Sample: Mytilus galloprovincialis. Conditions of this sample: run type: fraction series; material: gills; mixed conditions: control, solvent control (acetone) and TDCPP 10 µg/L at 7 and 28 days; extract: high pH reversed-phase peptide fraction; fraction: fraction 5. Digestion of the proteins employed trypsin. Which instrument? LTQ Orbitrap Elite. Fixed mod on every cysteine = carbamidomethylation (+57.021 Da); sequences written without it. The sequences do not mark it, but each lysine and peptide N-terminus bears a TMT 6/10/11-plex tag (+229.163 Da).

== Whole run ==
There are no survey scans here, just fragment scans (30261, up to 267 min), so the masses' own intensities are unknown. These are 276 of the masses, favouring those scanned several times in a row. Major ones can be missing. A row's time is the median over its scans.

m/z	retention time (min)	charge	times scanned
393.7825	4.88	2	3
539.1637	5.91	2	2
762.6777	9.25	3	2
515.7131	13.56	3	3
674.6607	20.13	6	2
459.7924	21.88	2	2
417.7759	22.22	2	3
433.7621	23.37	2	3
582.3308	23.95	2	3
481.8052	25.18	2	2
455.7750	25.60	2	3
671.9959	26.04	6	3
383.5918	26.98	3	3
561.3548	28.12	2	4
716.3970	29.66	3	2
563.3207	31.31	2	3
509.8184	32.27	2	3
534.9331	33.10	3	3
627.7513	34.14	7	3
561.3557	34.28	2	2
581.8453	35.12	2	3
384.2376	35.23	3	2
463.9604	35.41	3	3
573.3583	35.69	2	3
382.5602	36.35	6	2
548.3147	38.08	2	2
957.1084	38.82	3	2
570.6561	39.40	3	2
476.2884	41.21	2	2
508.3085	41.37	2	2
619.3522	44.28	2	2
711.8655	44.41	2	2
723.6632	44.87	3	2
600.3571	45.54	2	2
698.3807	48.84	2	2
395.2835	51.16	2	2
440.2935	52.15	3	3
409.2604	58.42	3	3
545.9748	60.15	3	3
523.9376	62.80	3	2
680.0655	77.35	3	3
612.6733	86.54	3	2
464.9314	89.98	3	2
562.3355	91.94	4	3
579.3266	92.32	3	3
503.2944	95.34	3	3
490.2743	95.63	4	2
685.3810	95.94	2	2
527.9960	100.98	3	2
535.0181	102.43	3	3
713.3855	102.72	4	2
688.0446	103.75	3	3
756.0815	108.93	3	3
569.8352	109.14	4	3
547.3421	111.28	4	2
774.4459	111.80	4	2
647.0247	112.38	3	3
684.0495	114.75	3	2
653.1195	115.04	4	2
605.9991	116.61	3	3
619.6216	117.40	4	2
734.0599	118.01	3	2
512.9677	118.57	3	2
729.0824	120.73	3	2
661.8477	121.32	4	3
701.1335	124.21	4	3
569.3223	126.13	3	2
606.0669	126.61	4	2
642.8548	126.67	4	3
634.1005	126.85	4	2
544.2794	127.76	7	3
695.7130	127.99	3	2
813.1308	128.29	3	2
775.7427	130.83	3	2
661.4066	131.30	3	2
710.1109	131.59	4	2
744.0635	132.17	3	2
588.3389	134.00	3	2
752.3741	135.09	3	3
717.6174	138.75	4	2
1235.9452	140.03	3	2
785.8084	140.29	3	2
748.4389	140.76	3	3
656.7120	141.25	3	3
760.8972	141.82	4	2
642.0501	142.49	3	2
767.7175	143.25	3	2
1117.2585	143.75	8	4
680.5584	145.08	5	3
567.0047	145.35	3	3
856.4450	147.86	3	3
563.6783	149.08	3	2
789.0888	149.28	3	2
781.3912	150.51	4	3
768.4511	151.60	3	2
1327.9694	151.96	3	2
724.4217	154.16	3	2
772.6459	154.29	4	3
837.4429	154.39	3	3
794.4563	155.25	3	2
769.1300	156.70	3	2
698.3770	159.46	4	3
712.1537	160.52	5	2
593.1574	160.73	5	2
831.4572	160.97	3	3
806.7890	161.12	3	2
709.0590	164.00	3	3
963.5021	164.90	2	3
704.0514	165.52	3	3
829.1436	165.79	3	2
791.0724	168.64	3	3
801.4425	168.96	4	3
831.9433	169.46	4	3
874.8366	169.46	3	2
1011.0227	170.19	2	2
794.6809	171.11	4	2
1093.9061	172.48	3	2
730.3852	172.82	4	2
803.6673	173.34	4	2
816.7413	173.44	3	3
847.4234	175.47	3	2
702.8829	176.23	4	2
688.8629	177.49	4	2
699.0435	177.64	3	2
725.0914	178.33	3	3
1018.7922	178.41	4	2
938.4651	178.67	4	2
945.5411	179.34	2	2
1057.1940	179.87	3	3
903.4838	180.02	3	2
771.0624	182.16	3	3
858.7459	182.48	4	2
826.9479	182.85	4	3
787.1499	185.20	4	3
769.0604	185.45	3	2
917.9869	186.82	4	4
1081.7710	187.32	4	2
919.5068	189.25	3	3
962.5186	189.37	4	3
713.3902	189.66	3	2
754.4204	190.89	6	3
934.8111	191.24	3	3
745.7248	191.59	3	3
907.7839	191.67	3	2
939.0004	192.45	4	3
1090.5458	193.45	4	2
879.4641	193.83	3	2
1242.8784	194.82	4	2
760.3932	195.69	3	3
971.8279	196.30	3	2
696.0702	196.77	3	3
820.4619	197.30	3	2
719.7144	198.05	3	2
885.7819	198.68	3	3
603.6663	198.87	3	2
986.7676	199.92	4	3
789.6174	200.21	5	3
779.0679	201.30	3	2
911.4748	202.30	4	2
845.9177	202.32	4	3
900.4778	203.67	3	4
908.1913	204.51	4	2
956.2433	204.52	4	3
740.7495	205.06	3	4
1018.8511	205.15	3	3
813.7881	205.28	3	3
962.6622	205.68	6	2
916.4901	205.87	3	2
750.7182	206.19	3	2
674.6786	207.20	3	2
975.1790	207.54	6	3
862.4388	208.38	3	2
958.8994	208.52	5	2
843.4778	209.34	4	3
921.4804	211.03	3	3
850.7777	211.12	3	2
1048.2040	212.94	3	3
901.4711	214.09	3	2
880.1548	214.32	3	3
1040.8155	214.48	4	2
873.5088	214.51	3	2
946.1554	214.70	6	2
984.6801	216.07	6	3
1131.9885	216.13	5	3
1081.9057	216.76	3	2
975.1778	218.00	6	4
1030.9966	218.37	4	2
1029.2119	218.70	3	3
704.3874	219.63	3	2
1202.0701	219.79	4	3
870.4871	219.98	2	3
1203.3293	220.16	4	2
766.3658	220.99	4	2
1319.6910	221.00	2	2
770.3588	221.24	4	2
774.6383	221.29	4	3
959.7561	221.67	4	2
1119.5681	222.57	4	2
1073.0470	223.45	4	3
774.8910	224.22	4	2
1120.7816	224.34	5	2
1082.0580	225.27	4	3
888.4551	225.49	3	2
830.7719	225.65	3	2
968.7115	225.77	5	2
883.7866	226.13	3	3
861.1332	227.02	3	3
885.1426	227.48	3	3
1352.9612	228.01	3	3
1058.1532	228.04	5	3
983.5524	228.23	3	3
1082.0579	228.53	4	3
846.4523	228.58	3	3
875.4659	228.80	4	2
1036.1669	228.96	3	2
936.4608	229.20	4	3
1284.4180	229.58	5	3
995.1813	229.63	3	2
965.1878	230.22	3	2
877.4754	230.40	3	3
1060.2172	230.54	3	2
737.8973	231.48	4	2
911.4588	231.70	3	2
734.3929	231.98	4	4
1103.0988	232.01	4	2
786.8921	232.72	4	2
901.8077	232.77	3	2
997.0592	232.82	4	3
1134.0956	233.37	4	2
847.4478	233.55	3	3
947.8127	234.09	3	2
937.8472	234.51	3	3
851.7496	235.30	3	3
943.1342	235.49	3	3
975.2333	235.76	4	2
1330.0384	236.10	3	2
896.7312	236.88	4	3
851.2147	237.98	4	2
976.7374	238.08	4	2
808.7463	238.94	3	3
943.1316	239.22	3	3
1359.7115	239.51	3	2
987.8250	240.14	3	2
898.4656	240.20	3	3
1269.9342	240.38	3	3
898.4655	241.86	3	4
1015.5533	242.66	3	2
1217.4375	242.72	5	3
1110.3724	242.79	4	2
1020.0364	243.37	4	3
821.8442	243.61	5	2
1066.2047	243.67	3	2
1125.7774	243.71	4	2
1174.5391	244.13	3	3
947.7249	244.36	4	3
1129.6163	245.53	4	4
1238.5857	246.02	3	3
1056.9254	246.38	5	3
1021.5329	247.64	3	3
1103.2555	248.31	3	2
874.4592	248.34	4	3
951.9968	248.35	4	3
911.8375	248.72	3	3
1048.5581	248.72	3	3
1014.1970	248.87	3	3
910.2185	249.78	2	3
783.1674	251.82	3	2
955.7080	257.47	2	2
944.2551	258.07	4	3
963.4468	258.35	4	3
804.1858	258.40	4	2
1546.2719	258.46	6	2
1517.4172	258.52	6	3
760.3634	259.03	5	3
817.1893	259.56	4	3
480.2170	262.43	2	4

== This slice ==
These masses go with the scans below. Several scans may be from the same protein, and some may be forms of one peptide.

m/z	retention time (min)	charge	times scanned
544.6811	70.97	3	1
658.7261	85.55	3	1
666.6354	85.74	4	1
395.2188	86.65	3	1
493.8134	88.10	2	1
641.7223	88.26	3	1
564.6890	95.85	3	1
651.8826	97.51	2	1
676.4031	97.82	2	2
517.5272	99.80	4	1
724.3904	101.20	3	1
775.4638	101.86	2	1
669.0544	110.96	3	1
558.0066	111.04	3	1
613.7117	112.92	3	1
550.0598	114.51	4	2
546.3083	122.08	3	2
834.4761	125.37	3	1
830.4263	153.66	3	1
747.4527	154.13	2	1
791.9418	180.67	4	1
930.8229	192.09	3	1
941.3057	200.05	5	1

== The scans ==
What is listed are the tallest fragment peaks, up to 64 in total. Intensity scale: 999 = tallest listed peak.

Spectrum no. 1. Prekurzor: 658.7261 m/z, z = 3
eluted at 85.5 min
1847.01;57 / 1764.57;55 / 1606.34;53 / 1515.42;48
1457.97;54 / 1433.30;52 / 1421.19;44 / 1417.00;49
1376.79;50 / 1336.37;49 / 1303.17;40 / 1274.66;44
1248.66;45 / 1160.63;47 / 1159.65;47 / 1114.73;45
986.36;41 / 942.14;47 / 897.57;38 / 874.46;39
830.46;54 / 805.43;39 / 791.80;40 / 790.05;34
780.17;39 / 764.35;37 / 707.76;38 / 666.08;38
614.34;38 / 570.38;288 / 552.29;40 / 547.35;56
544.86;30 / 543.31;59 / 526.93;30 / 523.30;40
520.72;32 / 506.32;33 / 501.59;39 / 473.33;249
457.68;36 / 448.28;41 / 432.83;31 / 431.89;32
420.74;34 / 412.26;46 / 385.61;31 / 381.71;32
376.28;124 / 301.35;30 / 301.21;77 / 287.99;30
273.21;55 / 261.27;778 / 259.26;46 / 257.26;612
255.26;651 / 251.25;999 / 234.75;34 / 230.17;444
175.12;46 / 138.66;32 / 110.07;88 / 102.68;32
Assignment: AFVEENKQPPK
Chance of being right: 90%
Source protein: Dynein regulatry complex protein 1 (MGAL_10B004609, A0A8B6DGU4)
Labelled peaks: 230.17 [cleaved tag], 570.38 [y3], 473.33 [y2], 376.28 [y1], 301.21 [b1], 547.35 [b3], 273.21 [a1], 448.28 [b2], 805.43 [b5]

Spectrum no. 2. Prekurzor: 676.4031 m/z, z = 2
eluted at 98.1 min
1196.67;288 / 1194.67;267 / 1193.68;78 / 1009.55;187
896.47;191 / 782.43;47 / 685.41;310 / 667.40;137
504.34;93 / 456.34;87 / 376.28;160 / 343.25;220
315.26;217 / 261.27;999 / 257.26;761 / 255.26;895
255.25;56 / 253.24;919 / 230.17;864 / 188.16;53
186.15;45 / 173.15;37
Assignment: IINDYQK
Chance of being right: 98%
Source protein: Dynein regulatry complex protein 1 (MGAL_10B004609, A0A8B6DGU4)
Labelled peaks: 230.17 [cleaved tag], 685.41 [b4], 343.25 [b1], 315.26 [a1], 896.47 [y5], 1009.55 [y6], 376.28 [y1], 667.40 [y3], 504.34 [y2], 456.34 [b2], 782.43 [y4]

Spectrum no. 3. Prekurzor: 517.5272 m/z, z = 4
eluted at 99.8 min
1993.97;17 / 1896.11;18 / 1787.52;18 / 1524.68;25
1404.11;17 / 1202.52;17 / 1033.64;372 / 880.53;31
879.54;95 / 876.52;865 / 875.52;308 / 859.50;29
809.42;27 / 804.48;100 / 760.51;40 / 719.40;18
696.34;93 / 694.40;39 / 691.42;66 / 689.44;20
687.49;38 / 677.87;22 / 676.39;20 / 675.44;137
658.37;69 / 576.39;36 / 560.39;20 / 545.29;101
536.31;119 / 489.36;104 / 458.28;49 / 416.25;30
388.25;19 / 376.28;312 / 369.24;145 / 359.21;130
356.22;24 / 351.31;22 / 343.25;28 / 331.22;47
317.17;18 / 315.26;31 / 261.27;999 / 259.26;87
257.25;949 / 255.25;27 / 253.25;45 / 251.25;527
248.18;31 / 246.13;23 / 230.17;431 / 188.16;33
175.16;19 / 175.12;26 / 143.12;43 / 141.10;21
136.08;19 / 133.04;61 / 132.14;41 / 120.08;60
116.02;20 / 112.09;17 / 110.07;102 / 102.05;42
Assignment: RPLDFDRELCCK
Chance of being right: 90%
Source protein: Myosin VII (MGAL_10B076755, A0A8B6H951)
Labelled peaks: 230.17 [cleaved tag], 376.28 [y1], 536.31 [y2], 696.34 [y3], 133.04 [imm(C(cam))], 120.08 [imm(F)], 102.05 [imm(E)], 694.40 [b4-NH3], 809.42 [y4], 356.22 [b4(2+)], 677.87 [b9-NH3(2+)], 112.09 [imm(R-NH3)]

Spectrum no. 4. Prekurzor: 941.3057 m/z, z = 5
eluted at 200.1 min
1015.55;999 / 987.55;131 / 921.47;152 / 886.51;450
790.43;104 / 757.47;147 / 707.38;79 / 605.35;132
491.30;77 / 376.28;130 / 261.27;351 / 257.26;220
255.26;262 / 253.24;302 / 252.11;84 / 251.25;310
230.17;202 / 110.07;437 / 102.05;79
Assignment: LALTEEEHNILSDVFDLPDRPPEKPSGPLLMNANDK
Chance of being right: 60%
Source protein: Sperm-associated antigen 17 (MGAL_10B059837, A0A8B6EU46), if the peptide is right
Labelled peaks: 1015.55 [b7], 886.51 [b6], 110.07 [imm(H)], 230.17 [cleaved tag], 921.47 [y6], 757.47 [b5], 605.35 [y3], 987.55 [a7], 376.28 [y1], 790.43 [y5], 252.11 [internal HN], 102.05 [imm(E)], 491.30 [y2]

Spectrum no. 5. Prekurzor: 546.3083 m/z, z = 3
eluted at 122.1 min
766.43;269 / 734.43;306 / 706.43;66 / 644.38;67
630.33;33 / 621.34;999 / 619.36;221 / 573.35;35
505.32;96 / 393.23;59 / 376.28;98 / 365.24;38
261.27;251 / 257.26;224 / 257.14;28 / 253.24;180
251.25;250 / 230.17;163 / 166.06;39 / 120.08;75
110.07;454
Assignment: YIDIHFNEK
Chance of being right: 99%
Source protein: Myosin VII (MGAL_10B076755, A0A8B6H951)
Labelled peaks: 621.34 [b3], 110.07 [imm(H)], 734.43 [b4], 766.43 [y4], 619.36 [y3], 230.17 [cleaved tag], 376.28 [y1], 505.32 [y2], 120.08 [imm(F)], 706.43 [a4], 393.23 [b1], 365.24 [a1]

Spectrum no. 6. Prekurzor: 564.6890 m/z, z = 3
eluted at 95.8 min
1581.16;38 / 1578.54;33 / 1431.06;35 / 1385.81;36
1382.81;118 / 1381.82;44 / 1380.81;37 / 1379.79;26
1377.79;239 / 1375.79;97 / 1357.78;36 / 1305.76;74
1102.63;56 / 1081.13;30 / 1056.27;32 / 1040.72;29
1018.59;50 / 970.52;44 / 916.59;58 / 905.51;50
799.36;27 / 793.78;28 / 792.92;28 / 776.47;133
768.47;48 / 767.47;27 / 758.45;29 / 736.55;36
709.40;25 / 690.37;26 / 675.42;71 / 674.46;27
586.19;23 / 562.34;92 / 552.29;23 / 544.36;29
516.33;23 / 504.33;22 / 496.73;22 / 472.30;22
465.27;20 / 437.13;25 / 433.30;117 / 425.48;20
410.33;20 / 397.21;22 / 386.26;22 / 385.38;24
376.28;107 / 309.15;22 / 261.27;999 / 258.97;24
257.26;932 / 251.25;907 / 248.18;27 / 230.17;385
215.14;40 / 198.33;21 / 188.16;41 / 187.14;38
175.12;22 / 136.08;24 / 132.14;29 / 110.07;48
Assignment: SKLETLEGK
Chance of being right: 90%
Source protein: Structural maintenance of chromosomes protein 3 (MGAL_10B008175, A0A8B6GUQ1)
Labelled peaks: 230.17 [cleaved tag], 776.47 [y5], 433.30 [y2], 376.28 [y1], 562.34 [y3], 675.42 [y4], 916.59 [b4], 1018.59 [y7], 905.51 [y6], 758.45 [y5-H2O], 674.46 [b2]

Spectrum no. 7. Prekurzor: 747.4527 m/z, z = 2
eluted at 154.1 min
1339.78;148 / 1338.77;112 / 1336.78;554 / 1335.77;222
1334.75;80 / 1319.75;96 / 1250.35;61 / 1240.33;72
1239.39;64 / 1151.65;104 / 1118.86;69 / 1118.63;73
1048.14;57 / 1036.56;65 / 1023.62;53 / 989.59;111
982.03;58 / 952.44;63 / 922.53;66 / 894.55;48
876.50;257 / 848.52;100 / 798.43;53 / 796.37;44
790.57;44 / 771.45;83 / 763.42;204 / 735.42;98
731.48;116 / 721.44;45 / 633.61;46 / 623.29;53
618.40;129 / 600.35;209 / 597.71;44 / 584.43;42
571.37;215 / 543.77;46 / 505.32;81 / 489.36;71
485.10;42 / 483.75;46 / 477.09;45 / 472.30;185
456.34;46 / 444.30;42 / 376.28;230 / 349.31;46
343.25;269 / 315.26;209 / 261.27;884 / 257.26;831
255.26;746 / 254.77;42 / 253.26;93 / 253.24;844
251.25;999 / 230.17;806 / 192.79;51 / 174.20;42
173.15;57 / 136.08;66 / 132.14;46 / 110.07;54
Assignment: IEQYLLEK
Chance of being right: 99%
Source protein: Myosin VII (MGAL_10B076755, A0A8B6H951)
Labelled peaks: 230.17 [cleaved tag], 343.25 [b1], 876.50 [b5], 376.28 [y1], 600.35 [b3], 315.26 [a1], 763.42 [b4], 472.30 [b2], 618.40 [y3], 731.48 [y4], 989.59 [b6], 1151.65 [y7], 505.32 [y2], 1118.63 [b7], 136.08 [imm(Y)], 894.55 [y5], 444.30 [a2]

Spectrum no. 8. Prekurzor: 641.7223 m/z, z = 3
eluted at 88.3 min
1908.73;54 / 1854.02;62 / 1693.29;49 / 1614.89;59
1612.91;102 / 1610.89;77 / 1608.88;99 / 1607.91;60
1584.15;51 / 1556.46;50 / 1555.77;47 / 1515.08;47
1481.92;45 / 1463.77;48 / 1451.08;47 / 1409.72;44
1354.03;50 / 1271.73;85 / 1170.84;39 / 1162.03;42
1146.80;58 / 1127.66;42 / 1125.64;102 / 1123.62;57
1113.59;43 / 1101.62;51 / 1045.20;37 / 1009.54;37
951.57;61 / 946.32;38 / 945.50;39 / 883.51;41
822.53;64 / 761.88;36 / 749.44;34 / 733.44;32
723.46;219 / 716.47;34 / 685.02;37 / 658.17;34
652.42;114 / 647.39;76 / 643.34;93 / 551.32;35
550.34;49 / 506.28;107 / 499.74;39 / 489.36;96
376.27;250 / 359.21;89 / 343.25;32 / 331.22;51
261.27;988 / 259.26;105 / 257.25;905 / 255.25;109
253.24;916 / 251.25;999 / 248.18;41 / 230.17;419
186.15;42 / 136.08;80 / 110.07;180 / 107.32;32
Assignment: EKQQEVAYLK
Chance of being right: 99%
Source protein: Outer dense fiber protein 2 (MGAL_10B014479, A0A8B6FSY5)
Labelled peaks: 230.17 [cleaved tag], 376.27 [y1], 723.46 [y4], 652.42 [y3], 489.36 [y2], 359.21 [b1], 1271.73 [b7], 136.08 [imm(Y)], 822.53 [y5], 951.57 [y6], 331.22 [a1], 1101.62 [b5], 551.32 [b5(2+)], 716.47 [b2]

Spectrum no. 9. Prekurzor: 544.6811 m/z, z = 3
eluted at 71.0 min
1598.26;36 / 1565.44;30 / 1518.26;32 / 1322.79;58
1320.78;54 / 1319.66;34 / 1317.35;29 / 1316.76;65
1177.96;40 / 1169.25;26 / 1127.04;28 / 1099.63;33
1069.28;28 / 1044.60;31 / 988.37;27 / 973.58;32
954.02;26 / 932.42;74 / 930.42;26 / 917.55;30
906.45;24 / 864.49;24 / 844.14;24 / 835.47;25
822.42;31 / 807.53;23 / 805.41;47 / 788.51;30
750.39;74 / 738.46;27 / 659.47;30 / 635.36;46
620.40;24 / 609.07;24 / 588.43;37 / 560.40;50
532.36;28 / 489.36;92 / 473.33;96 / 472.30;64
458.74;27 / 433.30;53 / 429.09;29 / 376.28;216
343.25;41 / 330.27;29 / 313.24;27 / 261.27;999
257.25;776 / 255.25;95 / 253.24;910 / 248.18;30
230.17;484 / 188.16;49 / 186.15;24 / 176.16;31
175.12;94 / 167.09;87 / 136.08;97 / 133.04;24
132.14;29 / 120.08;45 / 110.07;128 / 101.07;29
Assignment: KQEEAVLK
Chance of being right: 90%
Source protein: Myosin VII (MGAL_10B076755, A0A8B6H951)
Labelled peaks: 230.17 [cleaved tag], 376.28 [y1], 489.36 [y2], 588.43 [y3], 973.58 [b4], 1044.60 [b5], 917.55 [y6], 659.47 [y4], 788.51 [y5], 101.07 [imm(Q)]

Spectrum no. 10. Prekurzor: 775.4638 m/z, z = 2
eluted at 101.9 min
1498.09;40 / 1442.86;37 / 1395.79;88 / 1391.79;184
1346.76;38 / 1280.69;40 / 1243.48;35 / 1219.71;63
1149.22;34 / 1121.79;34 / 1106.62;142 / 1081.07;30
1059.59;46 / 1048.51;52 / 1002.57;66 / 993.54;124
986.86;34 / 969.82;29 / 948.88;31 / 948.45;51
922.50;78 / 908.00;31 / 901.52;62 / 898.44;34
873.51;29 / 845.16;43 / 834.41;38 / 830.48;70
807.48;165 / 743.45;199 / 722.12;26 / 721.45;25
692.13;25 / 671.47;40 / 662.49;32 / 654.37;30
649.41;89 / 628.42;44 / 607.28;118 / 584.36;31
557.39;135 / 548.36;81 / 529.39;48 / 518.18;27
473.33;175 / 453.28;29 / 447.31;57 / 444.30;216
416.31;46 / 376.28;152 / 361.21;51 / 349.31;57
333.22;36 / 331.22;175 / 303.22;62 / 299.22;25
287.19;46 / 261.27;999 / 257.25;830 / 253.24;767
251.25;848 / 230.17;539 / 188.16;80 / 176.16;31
Assignment: TLLADSATTAK
Chance of being right: 99%
Source protein: Myosin VII (MGAL_10B076755, A0A8B6H951)
Labelled peaks: 230.17 [cleaved tag], 444.30 [b2], 743.45 [b5], 331.22 [b1], 807.48 [y6], 376.28 [y1], 1106.62 [y9], 557.39 [b3], 993.54 [y8], 649.41 [y4], 548.36 [y3], 922.50 [y7], 830.48 [b6], 1002.57 [b8], 1219.71 [y10], 901.52 [b7], 303.22 [a1], 447.31 [y2], 529.39 [a3], 416.31 [a2], 628.42 [b4]

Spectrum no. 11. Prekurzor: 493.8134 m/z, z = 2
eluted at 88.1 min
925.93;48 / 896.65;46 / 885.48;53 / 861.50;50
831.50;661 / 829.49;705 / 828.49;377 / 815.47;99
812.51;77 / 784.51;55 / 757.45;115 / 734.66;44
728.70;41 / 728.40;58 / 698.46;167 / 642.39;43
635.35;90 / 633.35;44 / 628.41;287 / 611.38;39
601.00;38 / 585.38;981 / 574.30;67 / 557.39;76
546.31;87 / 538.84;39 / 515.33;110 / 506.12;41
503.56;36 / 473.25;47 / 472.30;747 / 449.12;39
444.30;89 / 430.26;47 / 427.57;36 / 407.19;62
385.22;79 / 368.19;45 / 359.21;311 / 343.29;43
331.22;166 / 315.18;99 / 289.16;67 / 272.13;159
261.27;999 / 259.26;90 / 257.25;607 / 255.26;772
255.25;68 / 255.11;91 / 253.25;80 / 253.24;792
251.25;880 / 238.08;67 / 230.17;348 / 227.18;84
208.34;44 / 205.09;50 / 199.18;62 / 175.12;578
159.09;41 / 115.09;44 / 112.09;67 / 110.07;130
Assignment: ELIIGGR
Chance of being right: 10%
Could also be: ELLLGGR, 10%; ELLIGGR, 10%
I/L variants: identical fragment masses.
Source protein: MYND-type domain-containing protein (MGAL_10B073204, A0A8B6EJE9), if the peptide is right
Labelled peaks for the first candidate: 585.38 [b3], 472.30 [b2], 175.12 [y1], 230.17 [cleaved tag], 359.21 [b1], 628.41 [y6], 698.46 [b4], 331.22 [a1], 272.13 [y3-NH3], 515.33 [y5], 444.30 [a2], 385.22 [y4-NH3], 812.51 [b6], 557.39 [a3], 112.09 [imm(R-NH3)], 289.16 [y3], 784.51 [a6], 611.38 [y6-NH3]

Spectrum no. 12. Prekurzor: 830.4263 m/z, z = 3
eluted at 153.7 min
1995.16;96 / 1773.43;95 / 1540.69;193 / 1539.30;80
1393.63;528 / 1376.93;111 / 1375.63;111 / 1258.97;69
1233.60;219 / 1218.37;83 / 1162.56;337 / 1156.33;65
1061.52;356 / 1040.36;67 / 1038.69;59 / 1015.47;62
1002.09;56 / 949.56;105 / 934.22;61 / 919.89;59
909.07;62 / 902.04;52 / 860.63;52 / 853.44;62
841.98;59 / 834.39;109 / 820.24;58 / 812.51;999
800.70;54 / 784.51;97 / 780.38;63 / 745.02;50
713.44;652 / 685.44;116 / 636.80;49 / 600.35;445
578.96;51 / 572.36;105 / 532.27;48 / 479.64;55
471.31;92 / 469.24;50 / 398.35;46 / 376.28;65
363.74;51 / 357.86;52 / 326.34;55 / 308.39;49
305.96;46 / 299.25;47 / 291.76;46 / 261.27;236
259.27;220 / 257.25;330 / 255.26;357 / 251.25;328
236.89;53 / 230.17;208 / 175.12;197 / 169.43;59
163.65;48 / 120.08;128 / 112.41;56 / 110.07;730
Assignment: LQELVHFCATGGLSQSEIDR
Chance of being right: 99%
Source protein: Sperm-associated antigen 17 (MGAL_10B059837, A0A8B6EU46)
Labelled peaks: 812.51 [b5], 110.07 [imm(H)], 713.44 [b4], 1393.63 [y13], 600.35 [b3], 1061.52 [y10], 1162.56 [y11], 1233.60 [y12], 230.17 [cleaved tag], 175.12 [y1], 1540.69 [y14], 120.08 [imm(F)], 685.44 [a4], 1375.63 [y13-H2O], 834.39 [y7], 949.56 [b6], 572.36 [a3], 784.51 [a5], 471.31 [b2], 532.27 [y4]

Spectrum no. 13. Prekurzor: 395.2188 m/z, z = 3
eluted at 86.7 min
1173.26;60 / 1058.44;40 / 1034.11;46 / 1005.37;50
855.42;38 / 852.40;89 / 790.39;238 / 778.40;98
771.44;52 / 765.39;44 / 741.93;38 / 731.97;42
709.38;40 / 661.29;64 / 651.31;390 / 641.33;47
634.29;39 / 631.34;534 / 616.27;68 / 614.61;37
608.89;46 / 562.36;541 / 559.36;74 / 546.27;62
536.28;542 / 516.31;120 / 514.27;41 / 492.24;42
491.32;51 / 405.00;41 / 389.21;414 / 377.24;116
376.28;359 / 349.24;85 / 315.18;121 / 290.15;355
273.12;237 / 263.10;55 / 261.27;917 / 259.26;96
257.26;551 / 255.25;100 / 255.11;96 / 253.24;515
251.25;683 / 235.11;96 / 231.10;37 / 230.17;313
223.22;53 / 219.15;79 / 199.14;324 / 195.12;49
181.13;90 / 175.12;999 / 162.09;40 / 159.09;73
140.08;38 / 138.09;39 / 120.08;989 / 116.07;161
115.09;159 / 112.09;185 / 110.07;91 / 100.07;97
Assignment: FRDFVDR
Chance of being right: 98%
Source protein: Myosin VII (MGAL_10B076755, A0A8B6H951)
Labelled peaks: 175.12 [y1], 120.08 [imm(F)], 536.28 [y4], 631.34 [b3-NH3], 389.21 [y3], 651.31 [y5], 290.15 [y2], 230.17 [cleaved tag], 790.39 [y6-NH3], 273.12 [y2-NH3], 112.09 [imm(R-NH3)], 516.31 [b2-NH3], 377.24 [b1], 778.40 [b4-NH3], 235.11 [internal DF-CO], 349.24 [a1], 263.10 [internal DF], 634.29 [y5-NH3]

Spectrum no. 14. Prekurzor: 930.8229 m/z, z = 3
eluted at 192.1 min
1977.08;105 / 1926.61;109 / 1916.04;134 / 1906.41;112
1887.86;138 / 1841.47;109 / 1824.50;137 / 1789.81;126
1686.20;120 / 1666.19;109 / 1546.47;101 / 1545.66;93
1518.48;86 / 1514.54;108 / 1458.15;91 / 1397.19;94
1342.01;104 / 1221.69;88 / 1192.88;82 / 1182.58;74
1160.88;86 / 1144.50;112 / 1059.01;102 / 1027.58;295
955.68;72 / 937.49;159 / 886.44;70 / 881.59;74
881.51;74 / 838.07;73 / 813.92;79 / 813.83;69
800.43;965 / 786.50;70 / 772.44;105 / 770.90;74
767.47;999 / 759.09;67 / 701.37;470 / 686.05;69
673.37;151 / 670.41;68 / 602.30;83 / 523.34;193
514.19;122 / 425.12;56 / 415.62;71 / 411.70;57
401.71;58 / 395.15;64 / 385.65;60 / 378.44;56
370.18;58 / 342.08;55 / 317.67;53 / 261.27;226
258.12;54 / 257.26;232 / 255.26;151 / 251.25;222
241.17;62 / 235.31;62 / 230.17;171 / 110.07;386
Assignment: EGEGVVHTVIPWDDPYPFFK
Chance of being right: 90%
Source protein: Sperm-associated antigen 17 (MGAL_10B059837, A0A8B6EU46)
Labelled peaks: 767.47 [y4], 800.43 [b6], 701.37 [b5], 110.07 [imm(H)], 1027.58 [y6], 523.34 [y2], 230.17 [cleaved tag], 937.49 [b7], 673.37 [a5], 514.19 [internal PWDD], 772.44 [a6], 602.30 [b4], 670.41 [y3]

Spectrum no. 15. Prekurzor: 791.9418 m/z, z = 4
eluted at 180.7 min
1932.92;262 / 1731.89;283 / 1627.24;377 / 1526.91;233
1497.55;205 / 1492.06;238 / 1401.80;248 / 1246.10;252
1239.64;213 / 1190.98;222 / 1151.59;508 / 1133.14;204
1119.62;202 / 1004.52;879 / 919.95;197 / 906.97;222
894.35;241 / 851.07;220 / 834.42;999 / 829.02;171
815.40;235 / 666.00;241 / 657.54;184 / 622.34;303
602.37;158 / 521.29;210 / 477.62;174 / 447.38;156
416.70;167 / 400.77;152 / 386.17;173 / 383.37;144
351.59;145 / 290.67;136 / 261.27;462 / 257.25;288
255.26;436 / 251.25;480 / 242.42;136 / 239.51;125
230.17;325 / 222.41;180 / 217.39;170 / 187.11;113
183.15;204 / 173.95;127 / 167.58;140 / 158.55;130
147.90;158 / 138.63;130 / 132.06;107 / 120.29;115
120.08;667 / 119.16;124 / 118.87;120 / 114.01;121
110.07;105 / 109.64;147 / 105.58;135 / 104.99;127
Assignment: YQTPDVAFLENVGPLNIDESKK
Chance of being right: 60%
Source protein: Dynein regulatry complex protein 1 (MGAL_10B004609, A0A8B6DGU4), if the peptide is right
Labelled peaks: 834.42 [b5], 1004.52 [b7], 120.08 [imm(F)], 1151.59 [b8], 230.17 [cleaved tag], 622.34 [b3], 521.29 [b2]

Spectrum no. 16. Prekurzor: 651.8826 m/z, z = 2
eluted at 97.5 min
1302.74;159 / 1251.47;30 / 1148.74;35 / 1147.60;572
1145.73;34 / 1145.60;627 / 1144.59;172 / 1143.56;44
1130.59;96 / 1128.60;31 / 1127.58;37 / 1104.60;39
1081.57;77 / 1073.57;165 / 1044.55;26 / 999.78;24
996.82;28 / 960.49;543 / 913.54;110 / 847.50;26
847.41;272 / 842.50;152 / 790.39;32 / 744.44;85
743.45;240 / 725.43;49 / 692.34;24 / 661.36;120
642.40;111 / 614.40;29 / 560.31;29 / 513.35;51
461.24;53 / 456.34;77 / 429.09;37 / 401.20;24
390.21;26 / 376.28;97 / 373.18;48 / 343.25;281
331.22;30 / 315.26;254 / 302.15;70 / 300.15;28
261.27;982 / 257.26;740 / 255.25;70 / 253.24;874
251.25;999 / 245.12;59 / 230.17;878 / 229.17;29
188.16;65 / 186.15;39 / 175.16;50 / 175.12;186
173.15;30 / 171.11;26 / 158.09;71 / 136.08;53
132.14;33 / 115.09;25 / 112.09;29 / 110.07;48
Assignment: ILGETVAAGSR
Chance of being right: 99%
Source protein: Sperm-associated antigen 17 (MGAL_10B059837, A0A8B6EU46)
Labelled peaks: 230.17 [cleaved tag], 343.25 [b1], 315.26 [a1], 743.45 [b5], 175.12 [y1], 661.36 [y7], 642.40 [b4], 456.34 [b2], 158.09 [y1-NH3], 302.15 [y3-NH3], 245.12 [y2-NH3], 461.24 [y5], 513.35 [b3], 373.18 [y4-NH3], 112.09 [imm(R-NH3)], 560.31 [y6], 390.21 [y4]

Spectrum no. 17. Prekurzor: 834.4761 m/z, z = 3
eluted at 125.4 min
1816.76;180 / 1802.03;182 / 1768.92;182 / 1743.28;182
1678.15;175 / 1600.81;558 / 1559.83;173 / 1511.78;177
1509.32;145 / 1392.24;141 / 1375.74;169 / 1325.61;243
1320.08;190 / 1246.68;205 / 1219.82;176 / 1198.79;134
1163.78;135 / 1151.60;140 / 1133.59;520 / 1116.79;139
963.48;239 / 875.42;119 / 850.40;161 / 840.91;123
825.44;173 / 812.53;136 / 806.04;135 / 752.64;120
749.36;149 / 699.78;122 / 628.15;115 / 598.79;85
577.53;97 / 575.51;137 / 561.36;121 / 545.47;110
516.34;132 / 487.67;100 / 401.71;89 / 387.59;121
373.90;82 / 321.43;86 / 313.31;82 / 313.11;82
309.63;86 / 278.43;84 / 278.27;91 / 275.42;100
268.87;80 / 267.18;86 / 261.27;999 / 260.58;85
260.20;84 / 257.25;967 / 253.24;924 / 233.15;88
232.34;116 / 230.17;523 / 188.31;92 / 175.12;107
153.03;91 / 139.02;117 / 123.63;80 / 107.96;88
Assignment: SNIKPEQIGIITPYEGQR
Chance of being right: 90%
Source protein: Regulator of nonsense transcripts 1 (MGAL_10B032222, A0A8B6E947)
Labelled peaks: 1600.81 [y14], 230.17 [cleaved tag], 1133.59 [y10], 963.48 [y8], 1246.68 [y11], 850.40 [y7], 749.36 [y6], 516.34 [a3], 175.12 [y1]

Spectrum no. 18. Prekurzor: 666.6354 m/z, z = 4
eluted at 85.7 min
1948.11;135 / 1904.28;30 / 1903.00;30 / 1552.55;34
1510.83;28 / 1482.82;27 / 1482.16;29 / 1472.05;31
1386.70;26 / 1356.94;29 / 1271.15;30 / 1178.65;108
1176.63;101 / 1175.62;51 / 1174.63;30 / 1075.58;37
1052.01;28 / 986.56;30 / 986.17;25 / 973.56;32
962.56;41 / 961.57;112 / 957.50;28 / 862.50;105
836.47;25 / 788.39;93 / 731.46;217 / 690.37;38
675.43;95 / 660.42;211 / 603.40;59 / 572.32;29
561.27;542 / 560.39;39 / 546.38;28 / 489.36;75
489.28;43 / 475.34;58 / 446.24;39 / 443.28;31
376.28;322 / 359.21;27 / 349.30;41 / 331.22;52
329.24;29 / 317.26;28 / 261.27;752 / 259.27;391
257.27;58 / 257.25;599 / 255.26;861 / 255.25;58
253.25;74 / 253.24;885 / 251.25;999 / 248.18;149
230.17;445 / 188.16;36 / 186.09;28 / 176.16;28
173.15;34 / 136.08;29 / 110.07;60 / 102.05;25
Assignment: ESDPNKKTDVMAGGAVK
Chance of being right: 99%
Source protein: Uncharacterized protein (MGAL_10B017800, A0A8B6HTQ9)
Labelled peaks: 561.27 [b3], 230.17 [cleaved tag], 376.28 [y1], 731.46 [y6], 660.42 [y5], 961.57 [y8], 862.50 [y7], 603.40 [y4], 475.34 [y2], 331.22 [a1], 446.24 [b2], 546.38 [y3], 186.09 [internal AGG], 359.21 [b1], 102.05 [imm(E)]

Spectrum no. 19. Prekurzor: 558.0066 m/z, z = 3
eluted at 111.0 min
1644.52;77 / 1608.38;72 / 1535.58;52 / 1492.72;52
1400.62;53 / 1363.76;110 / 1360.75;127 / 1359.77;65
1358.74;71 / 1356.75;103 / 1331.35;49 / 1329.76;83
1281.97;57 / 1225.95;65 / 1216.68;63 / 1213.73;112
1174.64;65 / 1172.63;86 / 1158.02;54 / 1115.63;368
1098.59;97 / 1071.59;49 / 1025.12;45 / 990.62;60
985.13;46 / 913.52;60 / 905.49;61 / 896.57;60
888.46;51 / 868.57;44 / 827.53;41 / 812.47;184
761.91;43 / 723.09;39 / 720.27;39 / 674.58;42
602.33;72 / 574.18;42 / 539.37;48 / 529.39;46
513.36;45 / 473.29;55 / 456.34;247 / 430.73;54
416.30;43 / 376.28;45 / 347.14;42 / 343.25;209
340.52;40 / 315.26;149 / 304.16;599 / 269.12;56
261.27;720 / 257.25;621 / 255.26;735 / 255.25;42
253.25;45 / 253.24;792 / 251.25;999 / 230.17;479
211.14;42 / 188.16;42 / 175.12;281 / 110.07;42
Assignment: LLTPLEKDER
Chance of being right: 99%
Source protein: Dynein regulatry complex protein 1 (MGAL_10B004609, A0A8B6DGU4)
Labelled peaks: 304.16 [y2], 230.17 [cleaved tag], 1115.63 [y7], 175.12 [y1], 456.34 [b2], 343.25 [b1], 812.47 [internal PLEKD], 315.26 [a1], 1098.59 [y7-NH3], 1329.76 [y9], 602.33 [internal EKD], 1216.68 [y8], 905.49 [y5], 896.57 [b6], 888.46 [y5-NH3], 539.37 [b3-H2O], 529.39 [a3], 868.57 [a6]

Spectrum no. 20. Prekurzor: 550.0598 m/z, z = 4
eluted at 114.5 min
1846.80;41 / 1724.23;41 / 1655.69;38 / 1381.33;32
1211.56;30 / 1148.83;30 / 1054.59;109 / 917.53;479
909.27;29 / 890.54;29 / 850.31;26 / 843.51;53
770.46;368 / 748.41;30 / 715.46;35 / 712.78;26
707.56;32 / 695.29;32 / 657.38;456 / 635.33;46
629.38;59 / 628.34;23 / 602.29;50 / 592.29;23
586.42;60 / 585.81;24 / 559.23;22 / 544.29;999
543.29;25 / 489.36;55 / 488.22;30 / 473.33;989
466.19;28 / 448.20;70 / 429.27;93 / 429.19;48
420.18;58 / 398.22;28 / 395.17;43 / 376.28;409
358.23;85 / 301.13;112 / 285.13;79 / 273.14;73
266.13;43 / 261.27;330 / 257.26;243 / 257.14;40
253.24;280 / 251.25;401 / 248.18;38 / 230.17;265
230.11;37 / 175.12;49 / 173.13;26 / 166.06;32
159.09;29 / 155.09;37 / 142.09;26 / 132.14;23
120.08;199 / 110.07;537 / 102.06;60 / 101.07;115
Assignment: QADIIFHYHQELPK
Chance of being right: 99%
Source protein: Myosin VII (MGAL_10B076755, A0A8B6H951)
Labelled peaks: 544.29 [b3], 473.33 [y2], 110.07 [imm(H)], 917.53 [b6], 657.38 [b4], 376.28 [y1], 770.46 [b5], 230.17 [cleaved tag], 120.08 [imm(F)], 101.07 [imm(Q)], 301.13 [internal HY], 1054.59 [b7], 429.27 [b2], 358.23 [b1], 285.13 [internal FH], 273.14 [internal HY-CO], 448.20 [internal FHY], 586.42 [y3], 102.06 [imm(E)], 629.38 [a4], 843.51 [y5], 429.19 [internal YHQ], 395.17 [internal HQE], 266.13 [internal HQ], 257.14 [internal FH-CO], 715.46 [y4], 398.22 [internal IFH]

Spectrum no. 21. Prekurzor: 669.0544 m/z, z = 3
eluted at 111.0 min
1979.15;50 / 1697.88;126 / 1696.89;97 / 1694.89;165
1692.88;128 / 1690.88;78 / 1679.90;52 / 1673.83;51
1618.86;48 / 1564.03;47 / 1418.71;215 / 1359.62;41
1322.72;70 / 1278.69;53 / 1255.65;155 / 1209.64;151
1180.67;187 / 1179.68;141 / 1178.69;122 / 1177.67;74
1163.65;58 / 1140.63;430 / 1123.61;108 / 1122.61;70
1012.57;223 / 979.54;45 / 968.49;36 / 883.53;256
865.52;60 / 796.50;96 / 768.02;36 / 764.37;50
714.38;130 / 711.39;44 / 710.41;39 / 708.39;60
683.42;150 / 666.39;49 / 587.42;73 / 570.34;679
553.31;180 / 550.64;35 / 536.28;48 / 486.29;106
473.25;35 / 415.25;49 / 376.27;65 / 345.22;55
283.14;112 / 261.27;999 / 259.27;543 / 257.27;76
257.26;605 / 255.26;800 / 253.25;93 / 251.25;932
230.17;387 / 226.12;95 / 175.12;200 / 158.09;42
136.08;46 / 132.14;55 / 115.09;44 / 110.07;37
Assignment: KYDQESIIPQGIR
Chance of being right: 99%
Source protein: Sperm-associated antigen 17 (MGAL_10B059837, A0A8B6EU46)
Labelled peaks: 570.34 [y5], 1140.63 [y10], 230.17 [cleaved tag], 883.53 [y8], 1012.57 [y9], 1418.71 [y12], 175.12 [y1], 553.31 [y5-NH3], 1255.65 [y11], 1209.64 [b6], 683.42 [y6], 283.14 [internal PQG], 1123.61 [y10-NH3], 796.50 [y7], 587.42 [b1], 1122.61 [b5], 1322.72 [b7], 865.52 [b3], 345.22 [y3], 666.39 [y6-NH3], 136.08 [imm(Y)], 158.09 [y1-NH3]

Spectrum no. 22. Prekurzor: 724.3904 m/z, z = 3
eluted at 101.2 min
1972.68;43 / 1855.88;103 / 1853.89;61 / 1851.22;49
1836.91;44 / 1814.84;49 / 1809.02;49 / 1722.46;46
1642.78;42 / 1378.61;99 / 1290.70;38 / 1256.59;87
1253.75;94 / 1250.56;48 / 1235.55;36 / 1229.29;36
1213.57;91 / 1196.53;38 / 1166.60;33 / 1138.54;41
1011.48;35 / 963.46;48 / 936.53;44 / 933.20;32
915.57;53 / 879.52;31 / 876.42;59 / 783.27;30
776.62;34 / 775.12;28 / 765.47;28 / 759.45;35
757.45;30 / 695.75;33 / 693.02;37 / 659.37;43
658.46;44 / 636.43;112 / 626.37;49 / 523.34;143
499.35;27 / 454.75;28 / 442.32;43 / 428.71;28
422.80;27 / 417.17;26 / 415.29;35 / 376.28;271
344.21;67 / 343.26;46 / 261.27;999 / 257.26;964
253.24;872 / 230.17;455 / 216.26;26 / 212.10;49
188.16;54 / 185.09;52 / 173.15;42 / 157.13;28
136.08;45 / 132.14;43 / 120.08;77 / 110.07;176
Assignment: NVKDCCGNELFK
Chance of being right: 90%
Source protein: Uncharacterized protein (MGAL_10B018942, A0A8B6H114)
Labelled peaks: 230.17 [cleaved tag], 376.28 [y1], 523.34 [y2], 636.43 [y3], 1256.59 [y8], 120.08 [imm(F)], 344.21 [b1], 915.57 [b4], 936.53 [y6], 415.29 [a2], 879.52 [y5], 765.47 [y4]

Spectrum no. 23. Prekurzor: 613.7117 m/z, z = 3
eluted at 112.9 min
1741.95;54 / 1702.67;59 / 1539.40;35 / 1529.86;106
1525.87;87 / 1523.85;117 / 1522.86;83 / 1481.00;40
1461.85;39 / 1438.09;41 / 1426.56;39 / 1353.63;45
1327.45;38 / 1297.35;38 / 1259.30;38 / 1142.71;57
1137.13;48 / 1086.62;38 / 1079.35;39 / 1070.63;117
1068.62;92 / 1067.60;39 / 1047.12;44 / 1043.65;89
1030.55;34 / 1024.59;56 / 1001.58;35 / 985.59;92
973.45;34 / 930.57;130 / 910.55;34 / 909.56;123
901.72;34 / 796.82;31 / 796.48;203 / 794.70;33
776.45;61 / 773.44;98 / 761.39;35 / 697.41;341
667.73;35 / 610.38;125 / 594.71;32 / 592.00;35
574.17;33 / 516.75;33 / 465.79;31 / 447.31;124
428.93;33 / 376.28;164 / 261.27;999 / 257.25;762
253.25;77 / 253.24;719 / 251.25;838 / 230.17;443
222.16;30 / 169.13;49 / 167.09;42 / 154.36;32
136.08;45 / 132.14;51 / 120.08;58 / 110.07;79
Assignment: VKEDIVSYAK
Chance of being right: 99%
Source protein: Myosin VII (MGAL_10B076755, A0A8B6H951)
Labelled peaks: 230.17 [cleaved tag], 697.41 [y4], 796.48 [y5], 376.28 [y1], 930.57 [b4], 610.38 [y3], 447.31 [y2], 909.56 [y6], 1043.65 [b5], 1142.71 [b6], 1024.59 [y7], 136.08 [imm(Y)], 465.79 [b4(2+)]

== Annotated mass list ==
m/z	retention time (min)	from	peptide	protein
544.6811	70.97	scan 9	KQEEAVLK	Myosin VII (A0A8B6H951)
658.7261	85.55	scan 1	AFVEENKQPPK	Dynein regulatry complex protein 1 (A0A8B6DGU4)
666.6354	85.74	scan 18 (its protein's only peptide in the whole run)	ESDPNKKTDVMAGGAVK	Uncharacterized protein (A0A8B6HTQ9) (rests on one peptide)
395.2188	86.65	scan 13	FRDFVDR	Myosin VII (A0A8B6H951)
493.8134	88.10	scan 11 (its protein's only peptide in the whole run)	ELIIGGR (only a guess)	MYND-type domain-containing protein (A0A8B6EJE9), if the peptide is right (rests on one peptide)
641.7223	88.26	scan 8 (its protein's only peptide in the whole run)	EKQQEVAYLK	Outer dense fiber protein 2 (A0A8B6FSY5) (rests on one peptide)
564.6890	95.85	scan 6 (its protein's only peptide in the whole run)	SKLETLEGK	Structural maintenance of chromosomes protein 3 (A0A8B6GUQ1) (rests on one peptide)
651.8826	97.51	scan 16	ILGETVAAGSR	Sperm-associated antigen 17 (A0A8B6EU46)
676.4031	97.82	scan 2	IINDYQK	Dynein regulatry complex protein 1 (A0A8B6DGU4)
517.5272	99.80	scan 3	RPLDFDRELCCK	Myosin VII (A0A8B6H951)
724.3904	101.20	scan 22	NVKDCCGNELFK	Uncharacterized protein (A0A8B6H114)
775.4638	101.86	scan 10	TLLADSATTAK	Myosin VII (A0A8B6H951)
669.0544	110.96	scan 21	KYDQESIIPQGIR	Sperm-associated antigen 17 (A0A8B6EU46)
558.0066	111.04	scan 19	LLTPLEKDER	Dynein regulatry complex protein 1 (A0A8B6DGU4)
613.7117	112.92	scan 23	VKEDIVSYAK	Myosin VII (A0A8B6H951)
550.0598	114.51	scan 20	QADIIFHYHQELPK	Myosin VII (A0A8B6H951)
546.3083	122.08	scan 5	YIDIHFNEK	Myosin VII (A0A8B6H951)
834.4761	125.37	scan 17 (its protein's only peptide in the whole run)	SNIKPEQIGIITPYEGQR	Regulator of nonsense transcripts 1 (A0A8B6E947) (rests on one peptide)
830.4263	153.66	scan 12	LQELVHFCATGGLSQSEIDR	Sperm-associated antigen 17 (A0A8B6EU46)
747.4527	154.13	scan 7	IEQYLLEK	Myosin VII (A0A8B6H951)
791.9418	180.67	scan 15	YQTPDVAFLENVGPLNIDESKK (uncertain)	Dynein regulatry complex protein 1 (A0A8B6DGU4), if the peptide is right
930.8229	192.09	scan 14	EGEGVVHTVIPWDDPYPFFK	Sperm-associated antigen 17 (A0A8B6EU46)
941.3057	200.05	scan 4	LALTEEEHNILSDVFDLPDRPPEKPSGPLLMNANDK (uncertain)	Sperm-associated antigen 17 (A0A8B6EU46), if the peptide is right

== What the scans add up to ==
- Scans 1, 2 and 19: 3 peptides of Dynein regulatry complex protein 1 (MGAL_10B004609, A0A8B6DGU4). These scans cover residues 161-167, 515-524 and 619-629 of its 735 residues. Scan 15 may belong here too.
- Scans 3, 5, 7, 9, 10, 13, 20 and 23: 8 peptides of Myosin VII (MGAL_10B076755, A0A8B6H951). These scans cover residues 222-230, 238-245, 648-659, 683-689, 877-884, 1279-1289, 1462-1471 and 1977-1990 of its 2182 residues.
- Scans 12, 14, 16 and 21: 4 peptides of Sperm-associated antigen 17 (MGAL_10B059837, A0A8B6EU46). These scans cover residues 54-64, 563-582, 607-626 and 1711-1723 of its 2310 residues. Scan 4 may belong here too.